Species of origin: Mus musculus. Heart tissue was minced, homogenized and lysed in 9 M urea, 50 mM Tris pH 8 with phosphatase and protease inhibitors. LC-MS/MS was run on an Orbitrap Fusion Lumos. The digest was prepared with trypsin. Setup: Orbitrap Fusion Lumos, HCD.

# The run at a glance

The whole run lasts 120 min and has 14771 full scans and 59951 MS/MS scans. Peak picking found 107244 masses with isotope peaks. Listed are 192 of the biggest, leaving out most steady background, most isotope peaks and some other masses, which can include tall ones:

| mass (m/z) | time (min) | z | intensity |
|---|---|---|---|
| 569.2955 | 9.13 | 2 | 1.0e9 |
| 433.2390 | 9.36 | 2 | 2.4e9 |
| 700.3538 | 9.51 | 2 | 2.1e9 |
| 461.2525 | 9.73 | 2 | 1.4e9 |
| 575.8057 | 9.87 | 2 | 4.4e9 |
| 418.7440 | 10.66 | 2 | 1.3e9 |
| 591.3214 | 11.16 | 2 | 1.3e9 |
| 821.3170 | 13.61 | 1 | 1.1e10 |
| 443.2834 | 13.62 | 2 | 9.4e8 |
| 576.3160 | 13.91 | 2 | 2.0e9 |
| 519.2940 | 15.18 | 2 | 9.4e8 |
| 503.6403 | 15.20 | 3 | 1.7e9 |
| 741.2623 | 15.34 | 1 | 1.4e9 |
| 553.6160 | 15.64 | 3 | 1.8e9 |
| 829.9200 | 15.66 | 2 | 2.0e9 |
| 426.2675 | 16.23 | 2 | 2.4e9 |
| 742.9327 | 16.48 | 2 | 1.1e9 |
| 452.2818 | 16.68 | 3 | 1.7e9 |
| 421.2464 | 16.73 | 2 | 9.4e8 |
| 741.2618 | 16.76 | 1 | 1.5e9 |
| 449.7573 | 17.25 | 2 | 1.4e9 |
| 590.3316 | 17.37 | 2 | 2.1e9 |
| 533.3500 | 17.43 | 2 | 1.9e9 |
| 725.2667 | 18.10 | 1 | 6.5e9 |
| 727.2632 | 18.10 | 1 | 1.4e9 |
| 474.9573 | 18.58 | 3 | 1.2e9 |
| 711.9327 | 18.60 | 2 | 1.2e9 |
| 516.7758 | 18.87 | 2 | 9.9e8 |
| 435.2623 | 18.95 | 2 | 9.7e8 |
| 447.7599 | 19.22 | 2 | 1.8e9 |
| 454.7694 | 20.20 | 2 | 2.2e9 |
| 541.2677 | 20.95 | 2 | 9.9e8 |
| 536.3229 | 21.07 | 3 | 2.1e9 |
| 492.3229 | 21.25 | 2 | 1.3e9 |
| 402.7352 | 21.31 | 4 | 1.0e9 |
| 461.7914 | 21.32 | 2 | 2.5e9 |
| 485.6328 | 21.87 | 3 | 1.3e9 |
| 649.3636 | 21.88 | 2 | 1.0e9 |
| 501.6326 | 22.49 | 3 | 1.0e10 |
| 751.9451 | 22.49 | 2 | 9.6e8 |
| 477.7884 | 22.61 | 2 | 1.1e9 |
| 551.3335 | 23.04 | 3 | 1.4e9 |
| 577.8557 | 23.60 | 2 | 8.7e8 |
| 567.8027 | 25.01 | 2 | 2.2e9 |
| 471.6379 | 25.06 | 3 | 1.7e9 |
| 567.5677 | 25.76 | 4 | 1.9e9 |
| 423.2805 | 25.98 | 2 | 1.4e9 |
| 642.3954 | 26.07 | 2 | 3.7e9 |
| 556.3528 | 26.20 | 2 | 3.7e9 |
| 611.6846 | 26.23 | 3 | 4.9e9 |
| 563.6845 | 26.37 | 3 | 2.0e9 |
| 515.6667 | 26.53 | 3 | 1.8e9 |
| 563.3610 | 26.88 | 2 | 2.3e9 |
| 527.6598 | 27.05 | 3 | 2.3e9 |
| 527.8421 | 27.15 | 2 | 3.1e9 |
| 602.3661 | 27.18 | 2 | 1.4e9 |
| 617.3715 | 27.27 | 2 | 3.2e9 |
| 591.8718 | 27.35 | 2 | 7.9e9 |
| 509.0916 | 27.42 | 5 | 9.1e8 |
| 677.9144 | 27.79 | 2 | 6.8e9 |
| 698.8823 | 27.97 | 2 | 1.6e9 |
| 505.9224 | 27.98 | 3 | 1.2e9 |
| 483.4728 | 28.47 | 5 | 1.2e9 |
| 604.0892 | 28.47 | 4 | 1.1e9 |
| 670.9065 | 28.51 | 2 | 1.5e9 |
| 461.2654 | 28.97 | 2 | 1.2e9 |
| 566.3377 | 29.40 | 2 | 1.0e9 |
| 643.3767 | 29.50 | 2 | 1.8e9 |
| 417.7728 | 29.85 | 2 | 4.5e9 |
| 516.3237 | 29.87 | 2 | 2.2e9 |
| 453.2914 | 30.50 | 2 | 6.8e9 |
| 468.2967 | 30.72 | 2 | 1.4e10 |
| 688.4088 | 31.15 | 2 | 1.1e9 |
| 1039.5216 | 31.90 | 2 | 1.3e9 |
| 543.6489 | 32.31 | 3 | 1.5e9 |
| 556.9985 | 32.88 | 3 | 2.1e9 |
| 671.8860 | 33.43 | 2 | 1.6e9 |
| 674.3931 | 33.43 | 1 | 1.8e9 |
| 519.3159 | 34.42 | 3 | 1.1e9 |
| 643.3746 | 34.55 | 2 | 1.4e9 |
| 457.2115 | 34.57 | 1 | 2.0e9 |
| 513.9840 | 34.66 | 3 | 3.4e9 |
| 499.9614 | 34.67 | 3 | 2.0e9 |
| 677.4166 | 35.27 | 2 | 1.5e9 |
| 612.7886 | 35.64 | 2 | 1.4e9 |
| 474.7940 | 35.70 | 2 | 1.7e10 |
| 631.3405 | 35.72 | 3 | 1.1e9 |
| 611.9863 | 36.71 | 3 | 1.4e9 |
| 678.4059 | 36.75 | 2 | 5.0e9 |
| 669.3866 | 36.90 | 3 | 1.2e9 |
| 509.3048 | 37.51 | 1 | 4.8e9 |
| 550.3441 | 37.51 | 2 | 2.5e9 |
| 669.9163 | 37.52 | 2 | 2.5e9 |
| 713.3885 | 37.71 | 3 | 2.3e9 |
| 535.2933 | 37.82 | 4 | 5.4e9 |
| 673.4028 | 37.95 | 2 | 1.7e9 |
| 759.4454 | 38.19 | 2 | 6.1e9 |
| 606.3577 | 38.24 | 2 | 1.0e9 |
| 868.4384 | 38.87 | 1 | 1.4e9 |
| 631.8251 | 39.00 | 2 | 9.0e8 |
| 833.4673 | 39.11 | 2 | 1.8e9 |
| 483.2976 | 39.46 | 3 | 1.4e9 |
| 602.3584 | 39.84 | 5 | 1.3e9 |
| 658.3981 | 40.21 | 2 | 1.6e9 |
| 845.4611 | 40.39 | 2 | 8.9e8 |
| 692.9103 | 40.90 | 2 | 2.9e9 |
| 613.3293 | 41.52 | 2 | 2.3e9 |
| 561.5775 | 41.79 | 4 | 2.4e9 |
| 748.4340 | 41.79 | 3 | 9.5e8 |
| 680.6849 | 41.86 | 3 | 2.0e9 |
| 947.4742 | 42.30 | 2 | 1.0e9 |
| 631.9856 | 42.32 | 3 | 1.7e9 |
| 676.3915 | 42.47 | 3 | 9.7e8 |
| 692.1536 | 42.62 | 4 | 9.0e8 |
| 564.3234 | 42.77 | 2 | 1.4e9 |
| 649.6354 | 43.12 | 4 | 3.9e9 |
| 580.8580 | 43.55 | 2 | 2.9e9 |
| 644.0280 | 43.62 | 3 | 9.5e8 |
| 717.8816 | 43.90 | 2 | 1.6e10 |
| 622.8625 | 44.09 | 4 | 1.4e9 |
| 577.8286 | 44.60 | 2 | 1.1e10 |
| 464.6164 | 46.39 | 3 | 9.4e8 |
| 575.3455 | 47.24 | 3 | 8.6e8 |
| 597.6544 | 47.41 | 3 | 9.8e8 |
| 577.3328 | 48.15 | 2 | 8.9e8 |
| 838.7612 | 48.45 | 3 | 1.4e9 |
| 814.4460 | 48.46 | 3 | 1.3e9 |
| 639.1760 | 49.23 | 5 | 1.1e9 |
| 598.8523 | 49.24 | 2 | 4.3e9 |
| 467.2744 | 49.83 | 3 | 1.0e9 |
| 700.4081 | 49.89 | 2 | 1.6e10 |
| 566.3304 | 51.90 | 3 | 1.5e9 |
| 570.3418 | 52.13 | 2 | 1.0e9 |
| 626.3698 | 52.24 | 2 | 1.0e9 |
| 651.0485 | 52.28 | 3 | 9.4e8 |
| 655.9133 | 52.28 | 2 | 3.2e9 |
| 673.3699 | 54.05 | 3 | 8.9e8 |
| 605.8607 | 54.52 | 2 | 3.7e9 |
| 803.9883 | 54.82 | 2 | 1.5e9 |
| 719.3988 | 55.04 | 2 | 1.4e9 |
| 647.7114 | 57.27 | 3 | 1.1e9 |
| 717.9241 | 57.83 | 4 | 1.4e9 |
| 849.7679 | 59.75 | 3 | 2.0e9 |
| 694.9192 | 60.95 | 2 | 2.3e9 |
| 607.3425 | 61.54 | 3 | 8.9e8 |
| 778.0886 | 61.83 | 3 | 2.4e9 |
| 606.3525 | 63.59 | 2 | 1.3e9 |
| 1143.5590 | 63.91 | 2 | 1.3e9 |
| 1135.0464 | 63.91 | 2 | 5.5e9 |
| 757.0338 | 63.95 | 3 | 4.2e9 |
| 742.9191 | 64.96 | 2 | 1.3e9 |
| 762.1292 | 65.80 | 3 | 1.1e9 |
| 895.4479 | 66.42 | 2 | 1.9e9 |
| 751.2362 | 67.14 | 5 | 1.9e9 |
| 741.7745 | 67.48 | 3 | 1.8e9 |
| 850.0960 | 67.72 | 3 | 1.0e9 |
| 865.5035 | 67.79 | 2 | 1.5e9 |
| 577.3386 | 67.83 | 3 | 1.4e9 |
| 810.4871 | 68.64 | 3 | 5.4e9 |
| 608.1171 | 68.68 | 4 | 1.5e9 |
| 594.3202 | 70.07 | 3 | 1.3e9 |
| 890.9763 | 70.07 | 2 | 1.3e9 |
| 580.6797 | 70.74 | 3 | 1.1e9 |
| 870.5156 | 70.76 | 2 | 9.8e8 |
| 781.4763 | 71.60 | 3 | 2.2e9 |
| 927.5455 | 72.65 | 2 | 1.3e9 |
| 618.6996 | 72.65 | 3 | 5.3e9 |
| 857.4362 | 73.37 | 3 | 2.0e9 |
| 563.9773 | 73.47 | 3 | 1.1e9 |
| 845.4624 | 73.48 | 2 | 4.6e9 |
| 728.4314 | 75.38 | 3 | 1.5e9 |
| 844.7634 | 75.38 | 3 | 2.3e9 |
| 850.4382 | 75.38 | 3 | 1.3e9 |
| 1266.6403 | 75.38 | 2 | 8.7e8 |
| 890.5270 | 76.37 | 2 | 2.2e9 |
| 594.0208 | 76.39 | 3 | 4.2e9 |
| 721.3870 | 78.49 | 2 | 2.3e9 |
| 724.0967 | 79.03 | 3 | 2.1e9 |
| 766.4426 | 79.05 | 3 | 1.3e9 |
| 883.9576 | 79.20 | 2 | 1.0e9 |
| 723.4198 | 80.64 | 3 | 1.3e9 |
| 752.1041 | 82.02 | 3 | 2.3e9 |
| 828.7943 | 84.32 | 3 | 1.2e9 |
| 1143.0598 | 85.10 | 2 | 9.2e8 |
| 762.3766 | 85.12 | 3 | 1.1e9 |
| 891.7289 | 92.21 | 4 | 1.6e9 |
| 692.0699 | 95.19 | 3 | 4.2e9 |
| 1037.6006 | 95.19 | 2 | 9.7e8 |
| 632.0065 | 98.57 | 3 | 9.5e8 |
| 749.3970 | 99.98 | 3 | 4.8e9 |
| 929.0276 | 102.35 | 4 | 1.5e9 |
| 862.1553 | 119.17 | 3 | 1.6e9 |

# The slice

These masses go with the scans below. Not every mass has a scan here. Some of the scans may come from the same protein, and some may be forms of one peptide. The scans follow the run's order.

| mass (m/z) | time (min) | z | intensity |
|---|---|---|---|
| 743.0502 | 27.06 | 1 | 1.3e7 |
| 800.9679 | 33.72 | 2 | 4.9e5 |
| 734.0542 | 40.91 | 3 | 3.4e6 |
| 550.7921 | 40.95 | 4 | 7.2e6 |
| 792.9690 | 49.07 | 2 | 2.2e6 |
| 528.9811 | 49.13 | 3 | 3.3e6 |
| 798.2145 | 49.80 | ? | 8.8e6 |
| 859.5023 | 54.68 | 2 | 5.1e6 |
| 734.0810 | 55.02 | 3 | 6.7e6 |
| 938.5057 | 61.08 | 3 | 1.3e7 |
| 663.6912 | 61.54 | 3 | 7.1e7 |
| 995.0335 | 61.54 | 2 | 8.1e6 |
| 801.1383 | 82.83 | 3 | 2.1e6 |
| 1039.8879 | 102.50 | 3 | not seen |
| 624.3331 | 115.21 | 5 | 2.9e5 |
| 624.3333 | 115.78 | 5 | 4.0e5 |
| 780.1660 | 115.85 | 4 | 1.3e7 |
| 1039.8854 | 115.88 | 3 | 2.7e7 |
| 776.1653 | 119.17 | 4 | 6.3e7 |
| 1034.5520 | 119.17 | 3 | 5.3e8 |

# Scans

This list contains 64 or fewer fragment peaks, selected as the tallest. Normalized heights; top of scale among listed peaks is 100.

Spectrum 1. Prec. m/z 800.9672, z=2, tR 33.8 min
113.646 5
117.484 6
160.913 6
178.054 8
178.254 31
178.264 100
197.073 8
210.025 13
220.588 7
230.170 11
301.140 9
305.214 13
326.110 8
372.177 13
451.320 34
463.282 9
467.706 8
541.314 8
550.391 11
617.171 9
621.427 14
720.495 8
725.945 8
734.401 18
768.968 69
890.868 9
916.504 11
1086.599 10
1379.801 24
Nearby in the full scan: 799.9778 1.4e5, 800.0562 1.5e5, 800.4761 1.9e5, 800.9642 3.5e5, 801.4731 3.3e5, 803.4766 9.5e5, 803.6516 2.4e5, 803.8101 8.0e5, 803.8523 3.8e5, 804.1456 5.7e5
Candidate peptides:
1. [TMTpro]-GTAAEM[Oxidation]VAVK[TMTpro]: confident, 99%
From: Sec1 family domain-containing protein 1 (Scfd1, Q8BRF7)
Explained peaks: cleaved tag at 305.214, y1+ at 451.320, b2+ at 463.282, y2+ at 550.391, y3+ at 621.427, y4+ at 720.495, b5+ at 734.401, prec-CH4SO++ at 768.968, b7-CH4SO+ at 916.504

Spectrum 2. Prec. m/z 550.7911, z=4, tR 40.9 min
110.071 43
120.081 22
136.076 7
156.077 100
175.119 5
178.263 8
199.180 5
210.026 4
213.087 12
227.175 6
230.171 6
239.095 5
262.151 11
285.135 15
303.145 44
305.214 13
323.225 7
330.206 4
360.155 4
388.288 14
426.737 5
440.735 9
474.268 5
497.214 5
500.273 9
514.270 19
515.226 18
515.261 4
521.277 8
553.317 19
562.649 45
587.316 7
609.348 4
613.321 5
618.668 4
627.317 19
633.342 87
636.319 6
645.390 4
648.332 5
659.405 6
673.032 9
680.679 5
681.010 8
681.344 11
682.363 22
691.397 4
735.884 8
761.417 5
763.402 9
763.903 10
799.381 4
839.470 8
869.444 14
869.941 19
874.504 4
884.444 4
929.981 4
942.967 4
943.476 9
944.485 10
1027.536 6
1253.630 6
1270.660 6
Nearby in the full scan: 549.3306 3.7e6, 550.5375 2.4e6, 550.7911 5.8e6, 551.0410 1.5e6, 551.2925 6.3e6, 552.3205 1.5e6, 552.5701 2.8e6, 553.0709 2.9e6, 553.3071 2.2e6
Candidate peptides:
1. [TMTpro]-RTGC[Carbamidomethyl]TFPEK[TMTpro]PDFH: confident, 99%
From: Adenosine kinase (Adk, P55264)
Explained peaks: immonium H at 110.071, immonium F at 120.081, y1+ at 156.077, internal PD at 213.087, y2-H2O+ at 285.135, y2+ at 303.145, cleaved tag at 305.214, internal PDF at 360.155, b5++ at 440.735, y5++ at 474.268, y4-H2O+ at 497.214, b6++ at 514.270, y4+ at 515.226, b9+++ at 562.649, y7++ at 587.316, b8++ at 627.317, b11+++ at 633.342, internal K[TMTpro]PD at 645.390, internal PEK[TMTpro] at 659.405, b12+++ at 682.363, b6+ at 1027.536, b8+ at 1253.630

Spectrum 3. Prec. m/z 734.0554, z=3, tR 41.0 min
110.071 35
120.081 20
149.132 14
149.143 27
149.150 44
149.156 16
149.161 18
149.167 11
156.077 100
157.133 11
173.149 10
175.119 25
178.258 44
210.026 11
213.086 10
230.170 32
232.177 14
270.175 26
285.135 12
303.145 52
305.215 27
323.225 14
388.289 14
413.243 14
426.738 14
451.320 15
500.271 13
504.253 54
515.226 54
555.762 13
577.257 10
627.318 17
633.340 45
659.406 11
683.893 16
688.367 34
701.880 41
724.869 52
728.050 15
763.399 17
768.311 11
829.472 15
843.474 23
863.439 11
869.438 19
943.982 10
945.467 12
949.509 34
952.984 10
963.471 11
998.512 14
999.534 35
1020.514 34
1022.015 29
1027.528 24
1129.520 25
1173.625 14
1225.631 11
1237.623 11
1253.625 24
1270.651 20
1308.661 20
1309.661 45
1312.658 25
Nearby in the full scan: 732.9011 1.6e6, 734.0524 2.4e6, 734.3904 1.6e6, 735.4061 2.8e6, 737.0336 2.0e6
Same neutral mass as scan 2, in a different charge state and at about the same time. The peaks in common include scan 2's b6+, b8+, b8++, y1+, y2+ and y4+.
Candidate peptides:
1. [TMTpro]-RTGC[Carbamidomethyl]TFPEK[TMTpro]PDFH: fairly confident, 90%
From: Adenosine kinase (Adk, P55264)
Explained peaks: immonium H at 110.071, immonium F at 120.081, y1+ at 156.077, y2-H2O+ at 285.135, y2+ at 303.145, cleaved tag at 305.215, y4+ at 515.226, b8++ at 627.318, internal PEK[TMTpro] at 659.406, prec-H2O+++ at 728.050, b9++ at 843.474, b5-NH3+ at 863.439, b11++ at 949.509, a6+ at 999.534, b6+ at 1027.528, y7+ at 1173.625, a8+ at 1225.631, b8+ at 1253.625

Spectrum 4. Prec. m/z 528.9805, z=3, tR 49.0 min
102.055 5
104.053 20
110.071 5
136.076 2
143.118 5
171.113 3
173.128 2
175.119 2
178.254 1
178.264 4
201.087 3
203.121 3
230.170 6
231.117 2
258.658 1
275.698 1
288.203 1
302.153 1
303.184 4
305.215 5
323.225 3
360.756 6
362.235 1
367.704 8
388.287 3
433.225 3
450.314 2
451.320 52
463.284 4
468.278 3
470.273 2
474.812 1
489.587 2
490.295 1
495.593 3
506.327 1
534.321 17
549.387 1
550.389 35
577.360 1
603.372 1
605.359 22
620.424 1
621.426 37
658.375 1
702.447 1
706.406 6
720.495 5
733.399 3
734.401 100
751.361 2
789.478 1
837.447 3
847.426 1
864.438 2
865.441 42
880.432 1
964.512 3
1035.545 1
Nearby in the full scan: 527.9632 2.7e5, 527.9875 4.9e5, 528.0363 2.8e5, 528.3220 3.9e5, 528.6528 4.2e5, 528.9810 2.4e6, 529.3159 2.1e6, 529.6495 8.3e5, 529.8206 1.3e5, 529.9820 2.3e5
Relative to scan 1, the neutral mass is about 16.00 Da lighter. Shared peaks include that scan's b2+, b5+, y1+, y2+, y3+ and y4+.
Candidate peptides:
1. [TMTpro]-GTAAEMVAVK[TMTpro]: confident, 99%
From: Sec1 family domain-containing protein 1 (Scfd1, Q8BRF7)
Explained peaks: immonium E at 102.055, immonium M at 104.053, internal VA-CO at 143.118, internal VA at 171.113, internal AE at 201.087, internal MV-CO at 203.121, internal MV at 231.117, y2++ at 275.698, internal MVA at 302.153, cleaved tag at 305.215, b1+ at 362.235, y1+ at 451.320, b2+ at 463.284, a3+ at 506.327, b3+ at 534.321, y2+ at 550.389, a4+ at 577.360, b4+ at 605.359, y3+ at 621.426, a5+ at 706.406, y4+ at 720.495, b5+ at 734.401, a6+ at 837.447, b6-H2O+ at 847.426, b6+ at 865.441, b7+ at 964.512, b8+ at 1035.545

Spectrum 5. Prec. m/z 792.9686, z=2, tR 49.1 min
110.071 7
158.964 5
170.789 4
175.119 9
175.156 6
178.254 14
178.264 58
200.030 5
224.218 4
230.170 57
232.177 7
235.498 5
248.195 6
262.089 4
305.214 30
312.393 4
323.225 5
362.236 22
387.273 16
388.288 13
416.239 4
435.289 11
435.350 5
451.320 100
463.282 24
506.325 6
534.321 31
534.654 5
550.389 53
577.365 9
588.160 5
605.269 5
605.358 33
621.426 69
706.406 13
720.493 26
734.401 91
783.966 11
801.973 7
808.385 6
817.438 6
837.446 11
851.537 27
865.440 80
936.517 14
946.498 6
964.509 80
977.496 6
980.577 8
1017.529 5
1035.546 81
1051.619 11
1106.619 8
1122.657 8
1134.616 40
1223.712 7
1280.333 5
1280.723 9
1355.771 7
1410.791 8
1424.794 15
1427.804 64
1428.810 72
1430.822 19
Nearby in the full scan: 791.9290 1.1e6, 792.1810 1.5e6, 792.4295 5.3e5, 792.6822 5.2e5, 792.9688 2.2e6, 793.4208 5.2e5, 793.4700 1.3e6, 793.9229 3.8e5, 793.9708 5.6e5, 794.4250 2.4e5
Same neutral mass as scan 4, in a different charge state and at about the same time. Shared peaks include scan 4's b5+, b6+, b7+, b8+, y1+, y2+, y3+ and y4+.
Candidate peptides:
1. [TMTpro]-GTAAEMVAVK[TMTpro]: confident, 99%
From: Sec1 family domain-containing protein 1 (Scfd1, Q8BRF7)
Explained peaks: cleaved tag at 305.214, b1+ at 362.236, a2+ at 435.289, y1+ at 451.320, b2+ at 463.282, a3+ at 506.325, b3+ at 534.321, y2+ at 550.389, a4+ at 577.365, b4+ at 605.358, y3+ at 621.426, a5+ at 706.406, y4+ at 720.493, b5+ at 734.401, prec-H2O++ at 783.966, a6+ at 837.446, y5+ at 851.537, b6+ at 865.440, a7+ at 936.517, b7-H2O+ at 946.498, b7+ at 964.509, y6+ at 980.577, b8-H2O+ at 1017.529, b8+ at 1035.546, y7+ at 1051.619, a9+ at 1106.619, y8+ at 1122.657, b9+ at 1134.616

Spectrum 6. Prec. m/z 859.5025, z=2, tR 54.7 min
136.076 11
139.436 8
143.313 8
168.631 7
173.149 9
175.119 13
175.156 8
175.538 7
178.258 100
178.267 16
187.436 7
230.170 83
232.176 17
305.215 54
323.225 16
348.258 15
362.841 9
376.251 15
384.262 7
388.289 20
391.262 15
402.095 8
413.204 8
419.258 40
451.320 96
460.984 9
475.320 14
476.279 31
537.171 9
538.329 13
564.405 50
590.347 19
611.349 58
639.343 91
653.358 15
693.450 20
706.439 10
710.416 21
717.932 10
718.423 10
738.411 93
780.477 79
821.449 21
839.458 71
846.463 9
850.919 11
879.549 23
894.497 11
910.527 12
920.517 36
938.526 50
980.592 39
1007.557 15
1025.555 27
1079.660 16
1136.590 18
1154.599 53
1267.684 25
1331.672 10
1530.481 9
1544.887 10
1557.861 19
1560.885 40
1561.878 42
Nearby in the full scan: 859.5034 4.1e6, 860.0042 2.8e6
Candidate peptides:
1. [TMTpro]-NGYVTVSEIK[TMTpro]: confident, 99%
From: Vacuolar-sorting protein SNF8 (Snf8, Q9CZ28)
Explained peaks: immonium Y at 136.076, cleaved tag at 305.215, a1+ at 391.262, b1+ at 419.258, y1+ at 451.320, b2+ at 476.279, y2+ at 564.405, a3+ at 611.349, b3+ at 639.343, y3+ at 693.450, a4+ at 710.416, b4+ at 738.411, y4+ at 780.477, b5-H2O+ at 821.449, b5+ at 839.458, y5+ at 879.549, a6+ at 910.527, b6-H2O+ at 920.517, b6+ at 938.526, y6+ at 980.592, b7-H2O+ at 1007.557, b7+ at 1025.555, y7+ at 1079.660, b8-H2O+ at 1136.590, b8+ at 1154.599, b9+ at 1267.684

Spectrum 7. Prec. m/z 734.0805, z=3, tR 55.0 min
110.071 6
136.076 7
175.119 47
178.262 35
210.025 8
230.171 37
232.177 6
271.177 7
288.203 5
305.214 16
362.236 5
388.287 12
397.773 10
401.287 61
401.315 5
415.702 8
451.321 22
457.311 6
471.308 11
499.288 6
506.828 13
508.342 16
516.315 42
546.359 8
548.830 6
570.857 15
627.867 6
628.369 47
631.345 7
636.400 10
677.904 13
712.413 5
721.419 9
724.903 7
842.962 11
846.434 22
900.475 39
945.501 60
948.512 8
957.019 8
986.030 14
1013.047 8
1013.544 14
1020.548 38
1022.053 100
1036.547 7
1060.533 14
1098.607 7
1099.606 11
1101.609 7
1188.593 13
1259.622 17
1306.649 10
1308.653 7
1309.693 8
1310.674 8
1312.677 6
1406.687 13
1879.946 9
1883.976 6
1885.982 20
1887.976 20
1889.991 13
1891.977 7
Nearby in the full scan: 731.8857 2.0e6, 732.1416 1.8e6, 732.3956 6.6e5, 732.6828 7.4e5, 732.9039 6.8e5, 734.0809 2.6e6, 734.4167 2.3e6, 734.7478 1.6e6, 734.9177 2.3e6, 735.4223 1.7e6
Candidate peptides:
1. [TMTpro]-GK[TMTpro]FAQDVSQDDLIR: confident, 99%
From: Vacuolar-sorting protein SNF8 (Snf8, Q9CZ28)
Explained peaks: y1+ at 175.119, y2-NH3+ at 271.177, y2+ at 288.203, cleaved tag at 305.214, b1+ at 362.236, b2++ at 397.773, y3+ at 401.287, b3++ at 471.308, y4-NH3+ at 499.288, b4++ at 506.828, y4+ at 516.315, b5++ at 570.857, b6++ at 628.369, y5+ at 631.345, b7++ at 677.904, b8-H2O++ at 712.413, b8++ at 721.419, b10++ at 842.962, y7+ at 846.434, b11++ at 900.475, y8+ at 945.501, b12-NH3++ at 948.512, b12++ at 957.019, y9+ at 1060.533, y10+ at 1188.593, y11+ at 1259.622, y12+ at 1406.687

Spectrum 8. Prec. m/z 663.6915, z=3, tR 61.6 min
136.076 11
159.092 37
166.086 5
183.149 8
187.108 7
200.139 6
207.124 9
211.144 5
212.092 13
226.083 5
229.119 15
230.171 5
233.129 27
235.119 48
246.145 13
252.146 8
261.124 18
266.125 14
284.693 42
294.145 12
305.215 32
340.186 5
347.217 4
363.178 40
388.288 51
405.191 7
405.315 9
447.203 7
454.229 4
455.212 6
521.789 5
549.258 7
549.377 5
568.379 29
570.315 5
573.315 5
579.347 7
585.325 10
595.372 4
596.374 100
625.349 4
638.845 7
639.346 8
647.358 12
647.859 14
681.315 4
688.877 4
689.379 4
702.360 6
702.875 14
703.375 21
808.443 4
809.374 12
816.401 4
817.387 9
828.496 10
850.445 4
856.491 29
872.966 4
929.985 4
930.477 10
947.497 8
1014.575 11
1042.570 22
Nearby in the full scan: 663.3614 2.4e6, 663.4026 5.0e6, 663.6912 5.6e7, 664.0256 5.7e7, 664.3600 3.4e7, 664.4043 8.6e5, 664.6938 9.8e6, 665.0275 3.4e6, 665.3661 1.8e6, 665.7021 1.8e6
Candidate peptides:
1. K[TMTpro]YPYWPHQPIENL: fairly confident, 85%
2. [TMTpro]-KYPYWPHQPIENL: doubtful, 5%
The fragments leave the site open.
From: ATP synthase peripheral stalk subunit d, mitochondrial (Atp5pd, Q9DCX2)
Explained peaks (first sequence): immonium Y at 136.076, immonium W at 159.092, y2-NH3+ at 229.119, y2+ at 246.145, cleaved tag at 305.215, internal PIE at 340.186, b3++ at 347.217, internal PHQ at 363.178, a1+ at 405.315, internal PYW at 447.203, internal PIEN at 454.229, b5++ at 521.789, internal WPHQ at 549.258, a2+ at 568.379, b6++ at 570.315, internal PHQPI at 573.315, b2-NH3+ at 579.347, y5+ at 585.325, b2+ at 596.374, b7++ at 638.845, b7++ isotope at 639.346, internal PYWPH at 681.315, internal PHQPIE at 702.360, b8++ at 702.875, b8++ isotope at 703.375, internal PYWPHQ at 809.374, a4+ at 828.496, y7+ at 850.445, b4+ at 856.491, y8-NH3+ at 930.477, y8+ at 947.497, a5+ at 1014.575, b5+ at 1042.570

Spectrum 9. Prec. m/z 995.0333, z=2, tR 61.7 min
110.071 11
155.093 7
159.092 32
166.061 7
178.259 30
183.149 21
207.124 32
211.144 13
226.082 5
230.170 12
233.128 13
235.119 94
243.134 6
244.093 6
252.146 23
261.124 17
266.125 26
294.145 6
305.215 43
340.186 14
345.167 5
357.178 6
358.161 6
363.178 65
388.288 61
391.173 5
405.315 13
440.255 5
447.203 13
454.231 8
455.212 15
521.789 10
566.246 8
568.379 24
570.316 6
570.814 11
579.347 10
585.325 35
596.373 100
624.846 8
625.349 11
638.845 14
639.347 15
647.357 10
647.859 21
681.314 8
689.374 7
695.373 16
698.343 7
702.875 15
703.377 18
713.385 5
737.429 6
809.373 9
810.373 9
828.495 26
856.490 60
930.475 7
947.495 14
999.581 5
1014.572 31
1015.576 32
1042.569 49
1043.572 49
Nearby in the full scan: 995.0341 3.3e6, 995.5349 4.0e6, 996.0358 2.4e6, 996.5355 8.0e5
The same neutral mass as scan 8, at another charge and at about the same time. Recurring here: that scan's b2+, b4+, b5+, b6++, b7++, b8++, y5+ and y8+.
Candidate peptides:
1. K[TMTpro]YPYWPHQPIENL: leaning, 65%
2. [TMTpro]-KYPYWPHQPIENL: doubtful, 10%
The fragments leave the site open.
From: ATP synthase peripheral stalk subunit d, mitochondrial (Atp5pd, Q9DCX2), if the peptide is right
Explained peaks (first sequence): immonium H at 110.071, immonium W at 159.092, cleaved tag at 305.215, internal PIE at 340.186, y3-H2O+ at 357.178, y3-NH3+ at 358.161, internal PHQ at 363.178, a1+ at 405.315, internal PYW at 447.203, internal PIEN at 454.231, a2+ at 568.379, b6++ at 570.316, b2-NH3+ at 579.347, y5+ at 585.325, b2+ at 596.373, b7++ at 638.845, b7++ isotope at 639.347, internal PYWPH at 681.314, y6-H2O+ at 695.373, b8++ at 702.875, b8++ isotope at 703.377, y6+ at 713.385, internal PYWPHQ at 809.373, internal PYWPHQ isotope at 810.373, a4+ at 828.495, b4+ at 856.490, y8-NH3+ at 930.475, y8+ at 947.495, a5+ at 1014.572, a5+ isotope at 1015.576, b5+ at 1042.569, b5+ isotope at 1043.572

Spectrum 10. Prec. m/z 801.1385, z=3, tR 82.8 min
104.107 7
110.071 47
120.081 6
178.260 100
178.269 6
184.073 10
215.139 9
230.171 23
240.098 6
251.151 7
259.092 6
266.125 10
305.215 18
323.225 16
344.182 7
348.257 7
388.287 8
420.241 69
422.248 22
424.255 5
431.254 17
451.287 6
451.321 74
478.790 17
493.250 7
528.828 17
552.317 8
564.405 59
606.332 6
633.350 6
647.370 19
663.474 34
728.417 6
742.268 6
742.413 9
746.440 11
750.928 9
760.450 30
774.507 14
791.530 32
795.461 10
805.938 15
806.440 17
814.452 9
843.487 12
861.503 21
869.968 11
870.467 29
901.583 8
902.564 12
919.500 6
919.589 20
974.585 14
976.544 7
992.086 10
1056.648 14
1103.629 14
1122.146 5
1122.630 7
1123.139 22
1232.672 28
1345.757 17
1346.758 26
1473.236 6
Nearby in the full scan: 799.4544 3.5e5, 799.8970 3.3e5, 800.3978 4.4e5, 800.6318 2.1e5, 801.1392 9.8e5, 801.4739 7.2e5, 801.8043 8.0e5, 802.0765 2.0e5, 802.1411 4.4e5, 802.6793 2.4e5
Candidate peptides:
1. [TMTpro]-N[Deamidated]GGLITLEELHQQVLK[TMTpro]: confident, 99%
From: Vacuolar-sorting protein SNF8 (Snf8, Q9CZ28)
Explained peaks: immonium H at 110.071, internal IT at 215.139, internal LH at 251.151, internal EE at 259.092, internal HQ at 266.125, cleaved tag at 305.215, internal TLE at 344.182, b1+ at 420.241, y1+ at 451.321, internal HQQV at 493.250, y6++ at 528.828, y2+ at 564.405, b4+ at 647.370, y3+ at 663.474, b5+ at 760.450, y4-NH3+ at 774.507, y4+ at 791.530, prec-NH3+++ at 795.461, b12++ at 805.938, b12++ isotope at 806.440, b6-H2O+ at 843.487, b6+ at 861.503, b13++ at 869.968, y5-NH3+ at 902.564, b14++ at 919.500, y5+ at 919.589, b7+ at 974.585, y6+ at 1056.648, b8+ at 1103.629, b9+ at 1232.672, b10+ at 1345.757, b10+ isotope at 1346.758

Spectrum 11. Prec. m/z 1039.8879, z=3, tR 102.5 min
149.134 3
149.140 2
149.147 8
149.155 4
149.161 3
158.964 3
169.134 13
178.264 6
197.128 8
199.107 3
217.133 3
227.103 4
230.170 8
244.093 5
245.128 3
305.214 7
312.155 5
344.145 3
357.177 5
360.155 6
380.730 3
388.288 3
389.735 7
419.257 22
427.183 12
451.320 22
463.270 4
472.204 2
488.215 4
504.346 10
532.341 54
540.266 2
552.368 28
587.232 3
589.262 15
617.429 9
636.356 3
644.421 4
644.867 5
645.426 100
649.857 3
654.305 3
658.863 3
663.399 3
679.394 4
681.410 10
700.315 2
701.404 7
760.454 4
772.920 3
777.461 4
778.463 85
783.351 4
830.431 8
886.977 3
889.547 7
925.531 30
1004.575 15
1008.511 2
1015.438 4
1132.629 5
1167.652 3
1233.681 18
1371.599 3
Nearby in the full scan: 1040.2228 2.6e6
Candidate peptides:
1. [TMTpro]-NIIPFDQM[Oxidation]TIDDLNEIFPETK[TMTpro]: confident, 99%
From: ATP synthase peripheral stalk subunit d, mitochondrial (Atp5pd, Q9DCX2)
Explained peaks: internal PE-CO at 199.107, internal PF-CO at 217.133, internal PE at 227.103, internal DQ at 244.093, internal PF at 245.128, cleaved tag at 305.214, internal IDD at 344.145, internal LNE at 357.177, internal PFD at 360.155, y4-H2O++ at 380.730, y4++ at 389.735, b1+ at 419.257, y1+ at 451.320, y5++ at 463.270, internal DLNE at 472.204, internal PFDQ at 488.215, a2+ at 504.346, b2+ at 532.341, y2+ at 552.368, a3+ at 617.429, b3+ at 645.426, y3-H2O+ at 663.399, y3+ at 681.410, y4-H2O+ at 760.454, y4+ at 778.463, b5+ at 889.547, y5+ at 925.531, b6+ at 1004.575, b7+ at 1132.629, y7+ at 1167.652

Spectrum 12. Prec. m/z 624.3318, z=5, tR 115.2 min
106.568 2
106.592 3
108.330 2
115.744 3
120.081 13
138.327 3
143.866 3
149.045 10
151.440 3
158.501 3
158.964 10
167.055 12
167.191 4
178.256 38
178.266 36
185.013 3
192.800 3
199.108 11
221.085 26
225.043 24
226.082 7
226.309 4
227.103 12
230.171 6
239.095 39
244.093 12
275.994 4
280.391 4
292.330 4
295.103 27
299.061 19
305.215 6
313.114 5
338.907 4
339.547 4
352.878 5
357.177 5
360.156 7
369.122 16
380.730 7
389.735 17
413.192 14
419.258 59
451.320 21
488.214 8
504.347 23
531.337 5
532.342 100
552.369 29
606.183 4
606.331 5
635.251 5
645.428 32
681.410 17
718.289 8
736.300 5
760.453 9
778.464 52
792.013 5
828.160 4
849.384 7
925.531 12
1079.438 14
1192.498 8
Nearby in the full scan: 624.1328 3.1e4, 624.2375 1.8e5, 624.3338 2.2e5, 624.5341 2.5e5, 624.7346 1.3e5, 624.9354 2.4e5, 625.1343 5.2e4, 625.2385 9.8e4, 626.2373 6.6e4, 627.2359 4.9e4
The same neutral mass as scan 11, at another charge, but 13 min later. Shared peaks include scan 11's b2+, b3+, y1+, y2+, y3+, y4+, y4++ and y5+.
Candidate peptides:
1. [TMTpro]-NIIPFDQM[Oxidation]TIDDLNEIFPETK[TMTpro]: fairly confident, 90%
From: ATP synthase peripheral stalk subunit d, mitochondrial (Atp5pd, Q9DCX2)
Explained peaks: immonium F at 120.081, internal PE-CO at 199.108, internal PE at 227.103, internal DQ at 244.093, cleaved tag at 305.215, internal LNE at 357.177, internal PFD at 360.156, y4-H2O++ at 380.730, y4++ at 389.735, b1+ at 419.258, y1+ at 451.320, internal PFDQ at 488.214, a2+ at 504.347, b2+ at 532.342, y2+ at 552.369, internal PFDQM[Oxidation] at 635.251, b3+ at 645.428, y3+ at 681.410, internal PFDQM[Oxidation]T at 736.300, y4-H2O+ at 760.453, y4+ at 778.464, y5+ at 925.531

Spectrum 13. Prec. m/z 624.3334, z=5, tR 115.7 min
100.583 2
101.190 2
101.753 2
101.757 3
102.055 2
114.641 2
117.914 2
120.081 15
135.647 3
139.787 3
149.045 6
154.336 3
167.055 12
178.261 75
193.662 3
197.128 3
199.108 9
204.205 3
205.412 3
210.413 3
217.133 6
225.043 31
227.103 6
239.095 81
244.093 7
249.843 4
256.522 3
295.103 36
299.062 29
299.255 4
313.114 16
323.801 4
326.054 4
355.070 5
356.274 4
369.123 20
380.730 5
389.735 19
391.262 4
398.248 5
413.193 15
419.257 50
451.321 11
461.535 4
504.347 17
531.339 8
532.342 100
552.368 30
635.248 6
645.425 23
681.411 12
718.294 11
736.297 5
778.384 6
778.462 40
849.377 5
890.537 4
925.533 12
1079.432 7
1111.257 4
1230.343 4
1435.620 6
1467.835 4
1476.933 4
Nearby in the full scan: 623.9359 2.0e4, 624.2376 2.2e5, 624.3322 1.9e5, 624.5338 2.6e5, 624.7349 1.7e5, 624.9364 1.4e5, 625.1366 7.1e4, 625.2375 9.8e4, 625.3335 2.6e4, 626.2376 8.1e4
Same precursor as scan 12. The peaks in common include scan 12's b2+, b3+, y1+, y2+, y3+, y4+, y4++ and y5+.
Candidate peptides:
1. [TMTpro]-NIIPFDQM[Oxidation]TIDDLNEIFPETK[TMTpro]: fairly confident, 90%
From: ATP synthase peripheral stalk subunit d, mitochondrial (Atp5pd, Q9DCX2)
Explained peaks: immonium E at 102.055, immonium F at 120.081, internal PE-CO at 199.108, internal PE at 227.103, internal DQ at 244.093, y4-H2O++ at 380.730, y4++ at 389.735, a1+ at 391.262, b1+ at 419.257, y1+ at 451.321, a2+ at 504.347, b2+ at 532.342, y2+ at 552.368, internal PFDQM[Oxidation] at 635.248, b3+ at 645.425, y3+ at 681.411, internal PFDQM[Oxidation]T at 736.297, y4+ at 778.462, y5+ at 925.533

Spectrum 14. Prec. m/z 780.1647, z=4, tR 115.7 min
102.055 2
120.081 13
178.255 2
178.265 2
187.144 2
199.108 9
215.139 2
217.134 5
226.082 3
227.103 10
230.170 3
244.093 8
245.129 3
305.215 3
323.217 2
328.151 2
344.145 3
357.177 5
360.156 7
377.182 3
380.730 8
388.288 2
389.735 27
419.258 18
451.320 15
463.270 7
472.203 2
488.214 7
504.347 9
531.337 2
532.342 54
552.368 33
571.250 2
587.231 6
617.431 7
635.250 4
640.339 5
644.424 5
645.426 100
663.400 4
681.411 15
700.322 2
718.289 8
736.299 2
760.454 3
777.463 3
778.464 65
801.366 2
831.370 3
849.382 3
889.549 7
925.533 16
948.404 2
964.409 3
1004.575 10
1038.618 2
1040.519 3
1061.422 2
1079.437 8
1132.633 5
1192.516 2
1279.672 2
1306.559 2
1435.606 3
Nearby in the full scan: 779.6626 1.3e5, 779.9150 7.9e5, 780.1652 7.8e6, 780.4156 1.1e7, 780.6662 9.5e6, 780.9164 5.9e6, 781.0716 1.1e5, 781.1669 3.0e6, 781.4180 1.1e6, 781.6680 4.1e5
The same neutral mass as scan 13, at another charge and at about the same time. Shared peaks include that scan's b2+, b3+, y1+, y2+, y3+, y4+, y4++ and y5+.
Candidate peptides:
1. [TMTpro]-NIIPFDQM[Oxidation]TIDDLNEIFPETK[TMTpro]: confident, 99%
From: ATP synthase peripheral stalk subunit d, mitochondrial (Atp5pd, Q9DCX2)
Explained peaks: immonium E at 102.055, immonium F at 120.081, internal TI-CO at 187.144, internal PE-CO at 199.108, internal TI at 215.139, internal PF-CO at 217.134, internal PE at 227.103, internal DQ at 244.093, internal PF at 245.129, cleaved tag at 305.215, internal PET at 328.151, internal IDD at 344.145, internal LNE at 357.177, internal PFD at 360.156, y4-H2O++ at 380.730, y4++ at 389.735, b1+ at 419.258, y1+ at 451.320, y5++ at 463.270, internal DLNE at 472.203, internal PFDQ at 488.214, a2+ at 504.347, b2+ at 532.342, y2+ at 552.368, a3+ at 617.431, internal PFDQM[Oxidation] at 635.250, b3+ at 645.426, y3-H2O+ at 663.400, y3+ at 681.411, internal PFDQM[Oxidation]T at 736.299, y4-H2O+ at 760.454, y4+ at 778.464, b5+ at 889.549, y5+ at 925.533, b6+ at 1004.575, y6+ at 1038.618, b7+ at 1132.633, b8+ at 1279.672

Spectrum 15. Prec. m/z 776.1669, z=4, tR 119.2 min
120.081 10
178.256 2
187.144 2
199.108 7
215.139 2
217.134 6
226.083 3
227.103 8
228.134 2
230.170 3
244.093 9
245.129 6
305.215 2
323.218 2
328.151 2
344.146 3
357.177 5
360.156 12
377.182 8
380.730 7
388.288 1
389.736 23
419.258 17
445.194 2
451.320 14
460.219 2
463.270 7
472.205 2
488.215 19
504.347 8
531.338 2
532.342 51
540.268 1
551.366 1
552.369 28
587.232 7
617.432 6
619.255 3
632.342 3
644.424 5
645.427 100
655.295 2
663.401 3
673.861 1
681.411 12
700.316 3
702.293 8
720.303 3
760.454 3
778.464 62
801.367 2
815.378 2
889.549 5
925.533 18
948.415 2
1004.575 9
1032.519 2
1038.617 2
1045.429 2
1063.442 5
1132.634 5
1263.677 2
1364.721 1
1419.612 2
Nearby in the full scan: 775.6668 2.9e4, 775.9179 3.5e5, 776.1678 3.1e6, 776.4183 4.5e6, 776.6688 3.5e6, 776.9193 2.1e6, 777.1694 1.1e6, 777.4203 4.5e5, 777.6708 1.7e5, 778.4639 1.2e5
Relative to scan 12, this peptide measures about 15.98 Da lighter. The peaks in common include that scan's b2+, b3+, y1+, y2+, y3+, y4+, y4++ and y5+.
Candidate peptides:
1. [TMTpro]-NIIPFDQMTIDDLNEIFPETK[TMTpro]: confident, 99%
From: ATP synthase peripheral stalk subunit d, mitochondrial (Atp5pd, Q9DCX2)
Explained peaks: immonium F at 120.081, internal TI-CO at 187.144, internal PE-CO at 199.108, internal TI at 215.139, internal PF-CO at 217.134, internal PE at 227.103, internal LN at 228.134, internal DQ at 244.093, internal PF at 245.129, cleaved tag at 305.215, internal PET at 328.151, internal IDD at 344.146, internal LNE at 357.177, internal PFD at 360.156, y4-H2O++ at 380.730, y4++ at 389.736, b1+ at 419.258, internal TIDD at 445.194, y1+ at 451.320, y5++ at 463.270, internal DLNE at 472.205, internal PFDQ at 488.215, a2+ at 504.347, b2+ at 532.342, y2+ at 552.369, a3+ at 617.432, internal PFDQM at 619.255, b3+ at 645.427, y3-H2O+ at 663.401, y3+ at 681.411, internal PFDQMT at 720.303, y4-H2O+ at 760.454, y4+ at 778.464, b5+ at 889.549, y5+ at 925.533, b6+ at 1004.575, y6+ at 1038.617, b7+ at 1132.634, b8+ at 1263.677, b9+ at 1364.721

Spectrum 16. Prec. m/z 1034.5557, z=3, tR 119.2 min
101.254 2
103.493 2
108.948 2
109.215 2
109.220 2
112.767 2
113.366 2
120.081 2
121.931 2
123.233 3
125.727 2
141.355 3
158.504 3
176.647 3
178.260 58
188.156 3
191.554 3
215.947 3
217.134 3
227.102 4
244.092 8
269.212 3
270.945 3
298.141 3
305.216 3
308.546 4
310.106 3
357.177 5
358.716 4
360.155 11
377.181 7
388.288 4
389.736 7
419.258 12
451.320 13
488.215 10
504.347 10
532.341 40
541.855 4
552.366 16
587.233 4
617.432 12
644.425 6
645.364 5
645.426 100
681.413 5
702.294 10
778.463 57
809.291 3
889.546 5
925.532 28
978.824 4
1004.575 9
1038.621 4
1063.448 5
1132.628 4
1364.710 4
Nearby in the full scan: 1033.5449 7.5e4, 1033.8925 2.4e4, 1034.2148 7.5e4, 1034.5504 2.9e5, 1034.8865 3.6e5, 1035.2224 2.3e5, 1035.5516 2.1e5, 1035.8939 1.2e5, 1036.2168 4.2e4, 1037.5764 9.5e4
Same neutral mass as scan 15, at another charge and at about the same time. Recurring here: that scan's b9+, y1+, y2+, y3+, y4+, y4++, y5+ and y6+.
Candidate peptides:
1. [TMTpro]-NIIPFDQMTIDDLNEIFPETK[TMTpro]: confident, 99%
From: ATP synthase peripheral stalk subunit d, mitochondrial (Atp5pd, Q9DCX2)
Explained peaks: immonium F at 120.081, internal PE at 227.102, internal DQ at 244.092, cleaved tag at 305.216, internal LNE at 357.177, internal PFD at 360.155, y4++ at 389.736, b1+ at 419.258, y1+ at 451.320, internal PFDQ at 488.215, a2+ at 504.347, b2+ at 532.341, y2+ at 552.366, a3+ at 617.432, b3+ at 645.426, y3+ at 681.413, y4+ at 778.463, b5+ at 889.546, y5+ at 925.532, b6+ at 1004.575, y6+ at 1038.621, b7+ at 1132.628, b9+ at 1364.710

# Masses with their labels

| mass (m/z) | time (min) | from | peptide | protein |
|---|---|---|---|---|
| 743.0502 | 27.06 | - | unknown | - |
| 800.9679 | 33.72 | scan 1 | [TMTpro]-GTAAEM[Oxidation]VAVK[TMTpro] | Scfd1 |
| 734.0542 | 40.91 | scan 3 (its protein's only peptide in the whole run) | [TMTpro]-RTGC[Carbamidomethyl]TFPEK[TMTpro]PDFH | Adk (rests on one peptide) |
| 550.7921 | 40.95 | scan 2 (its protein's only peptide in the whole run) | [TMTpro]-RTGC[Carbamidomethyl]TFPEK[TMTpro]PDFH | Adk (rests on one peptide) |
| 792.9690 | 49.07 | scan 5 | [TMTpro]-GTAAEMVAVK[TMTpro] | Scfd1 |
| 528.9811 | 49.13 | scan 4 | [TMTpro]-GTAAEMVAVK[TMTpro] | Scfd1 |
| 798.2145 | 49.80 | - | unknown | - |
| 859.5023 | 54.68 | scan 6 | [TMTpro]-NGYVTVSEIK[TMTpro] | Snf8 |
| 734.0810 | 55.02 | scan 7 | [TMTpro]-GK[TMTpro]FAQDVSQDDLIR | Snf8 |
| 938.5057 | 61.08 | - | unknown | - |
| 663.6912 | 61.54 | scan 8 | K[TMTpro]YPYWPHQPIENL (site uncertain) | Atp5pd |
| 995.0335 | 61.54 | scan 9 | K[TMTpro]YPYWPHQPIENL (uncertain) | Atp5pd, if the peptide is right |
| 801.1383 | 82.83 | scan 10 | [TMTpro]-N[Deamidated]GGLITLEELHQQVLK[TMTpro] | Snf8 |
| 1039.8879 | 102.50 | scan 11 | [TMTpro]-NIIPFDQM[Oxidation]TIDDLNEIFPETK[TMTpro] | Atp5pd |
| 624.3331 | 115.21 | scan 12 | [TMTpro]-NIIPFDQM[Oxidation]TIDDLNEIFPETK[TMTpro] | Atp5pd |
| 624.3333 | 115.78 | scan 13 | [TMTpro]-NIIPFDQM[Oxidation]TIDDLNEIFPETK[TMTpro] | Atp5pd |
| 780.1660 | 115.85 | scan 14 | [TMTpro]-NIIPFDQM[Oxidation]TIDDLNEIFPETK[TMTpro] | Atp5pd |
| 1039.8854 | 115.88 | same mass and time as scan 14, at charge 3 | [TMTpro]-NIIPFDQM[Oxidation]TIDDLNEIFPETK[TMTpro] | Atp5pd |
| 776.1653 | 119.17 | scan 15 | [TMTpro]-NIIPFDQMTIDDLNEIFPETK[TMTpro] | Atp5pd |
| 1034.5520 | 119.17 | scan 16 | [TMTpro]-NIIPFDQMTIDDLNEIFPETK[TMTpro] | Atp5pd |

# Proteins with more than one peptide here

- Scans 6, 7 and 10: 3 peptides of Vacuolar-sorting protein SNF8 (Snf8, Q9CZ28). These scans cover residues 115-130, 133-146 and 190-199 of its 258 residues.
- Scans 8, 11, 12, 13, 14, 15 and 16: 2 peptides of ATP synthase peripheral stalk subunit d, mitochondrial (Atp5pd, Q9DCX2). These scans cover residues 124-144 and 149-161 of its 161 residues. Scan 9 may belong here too.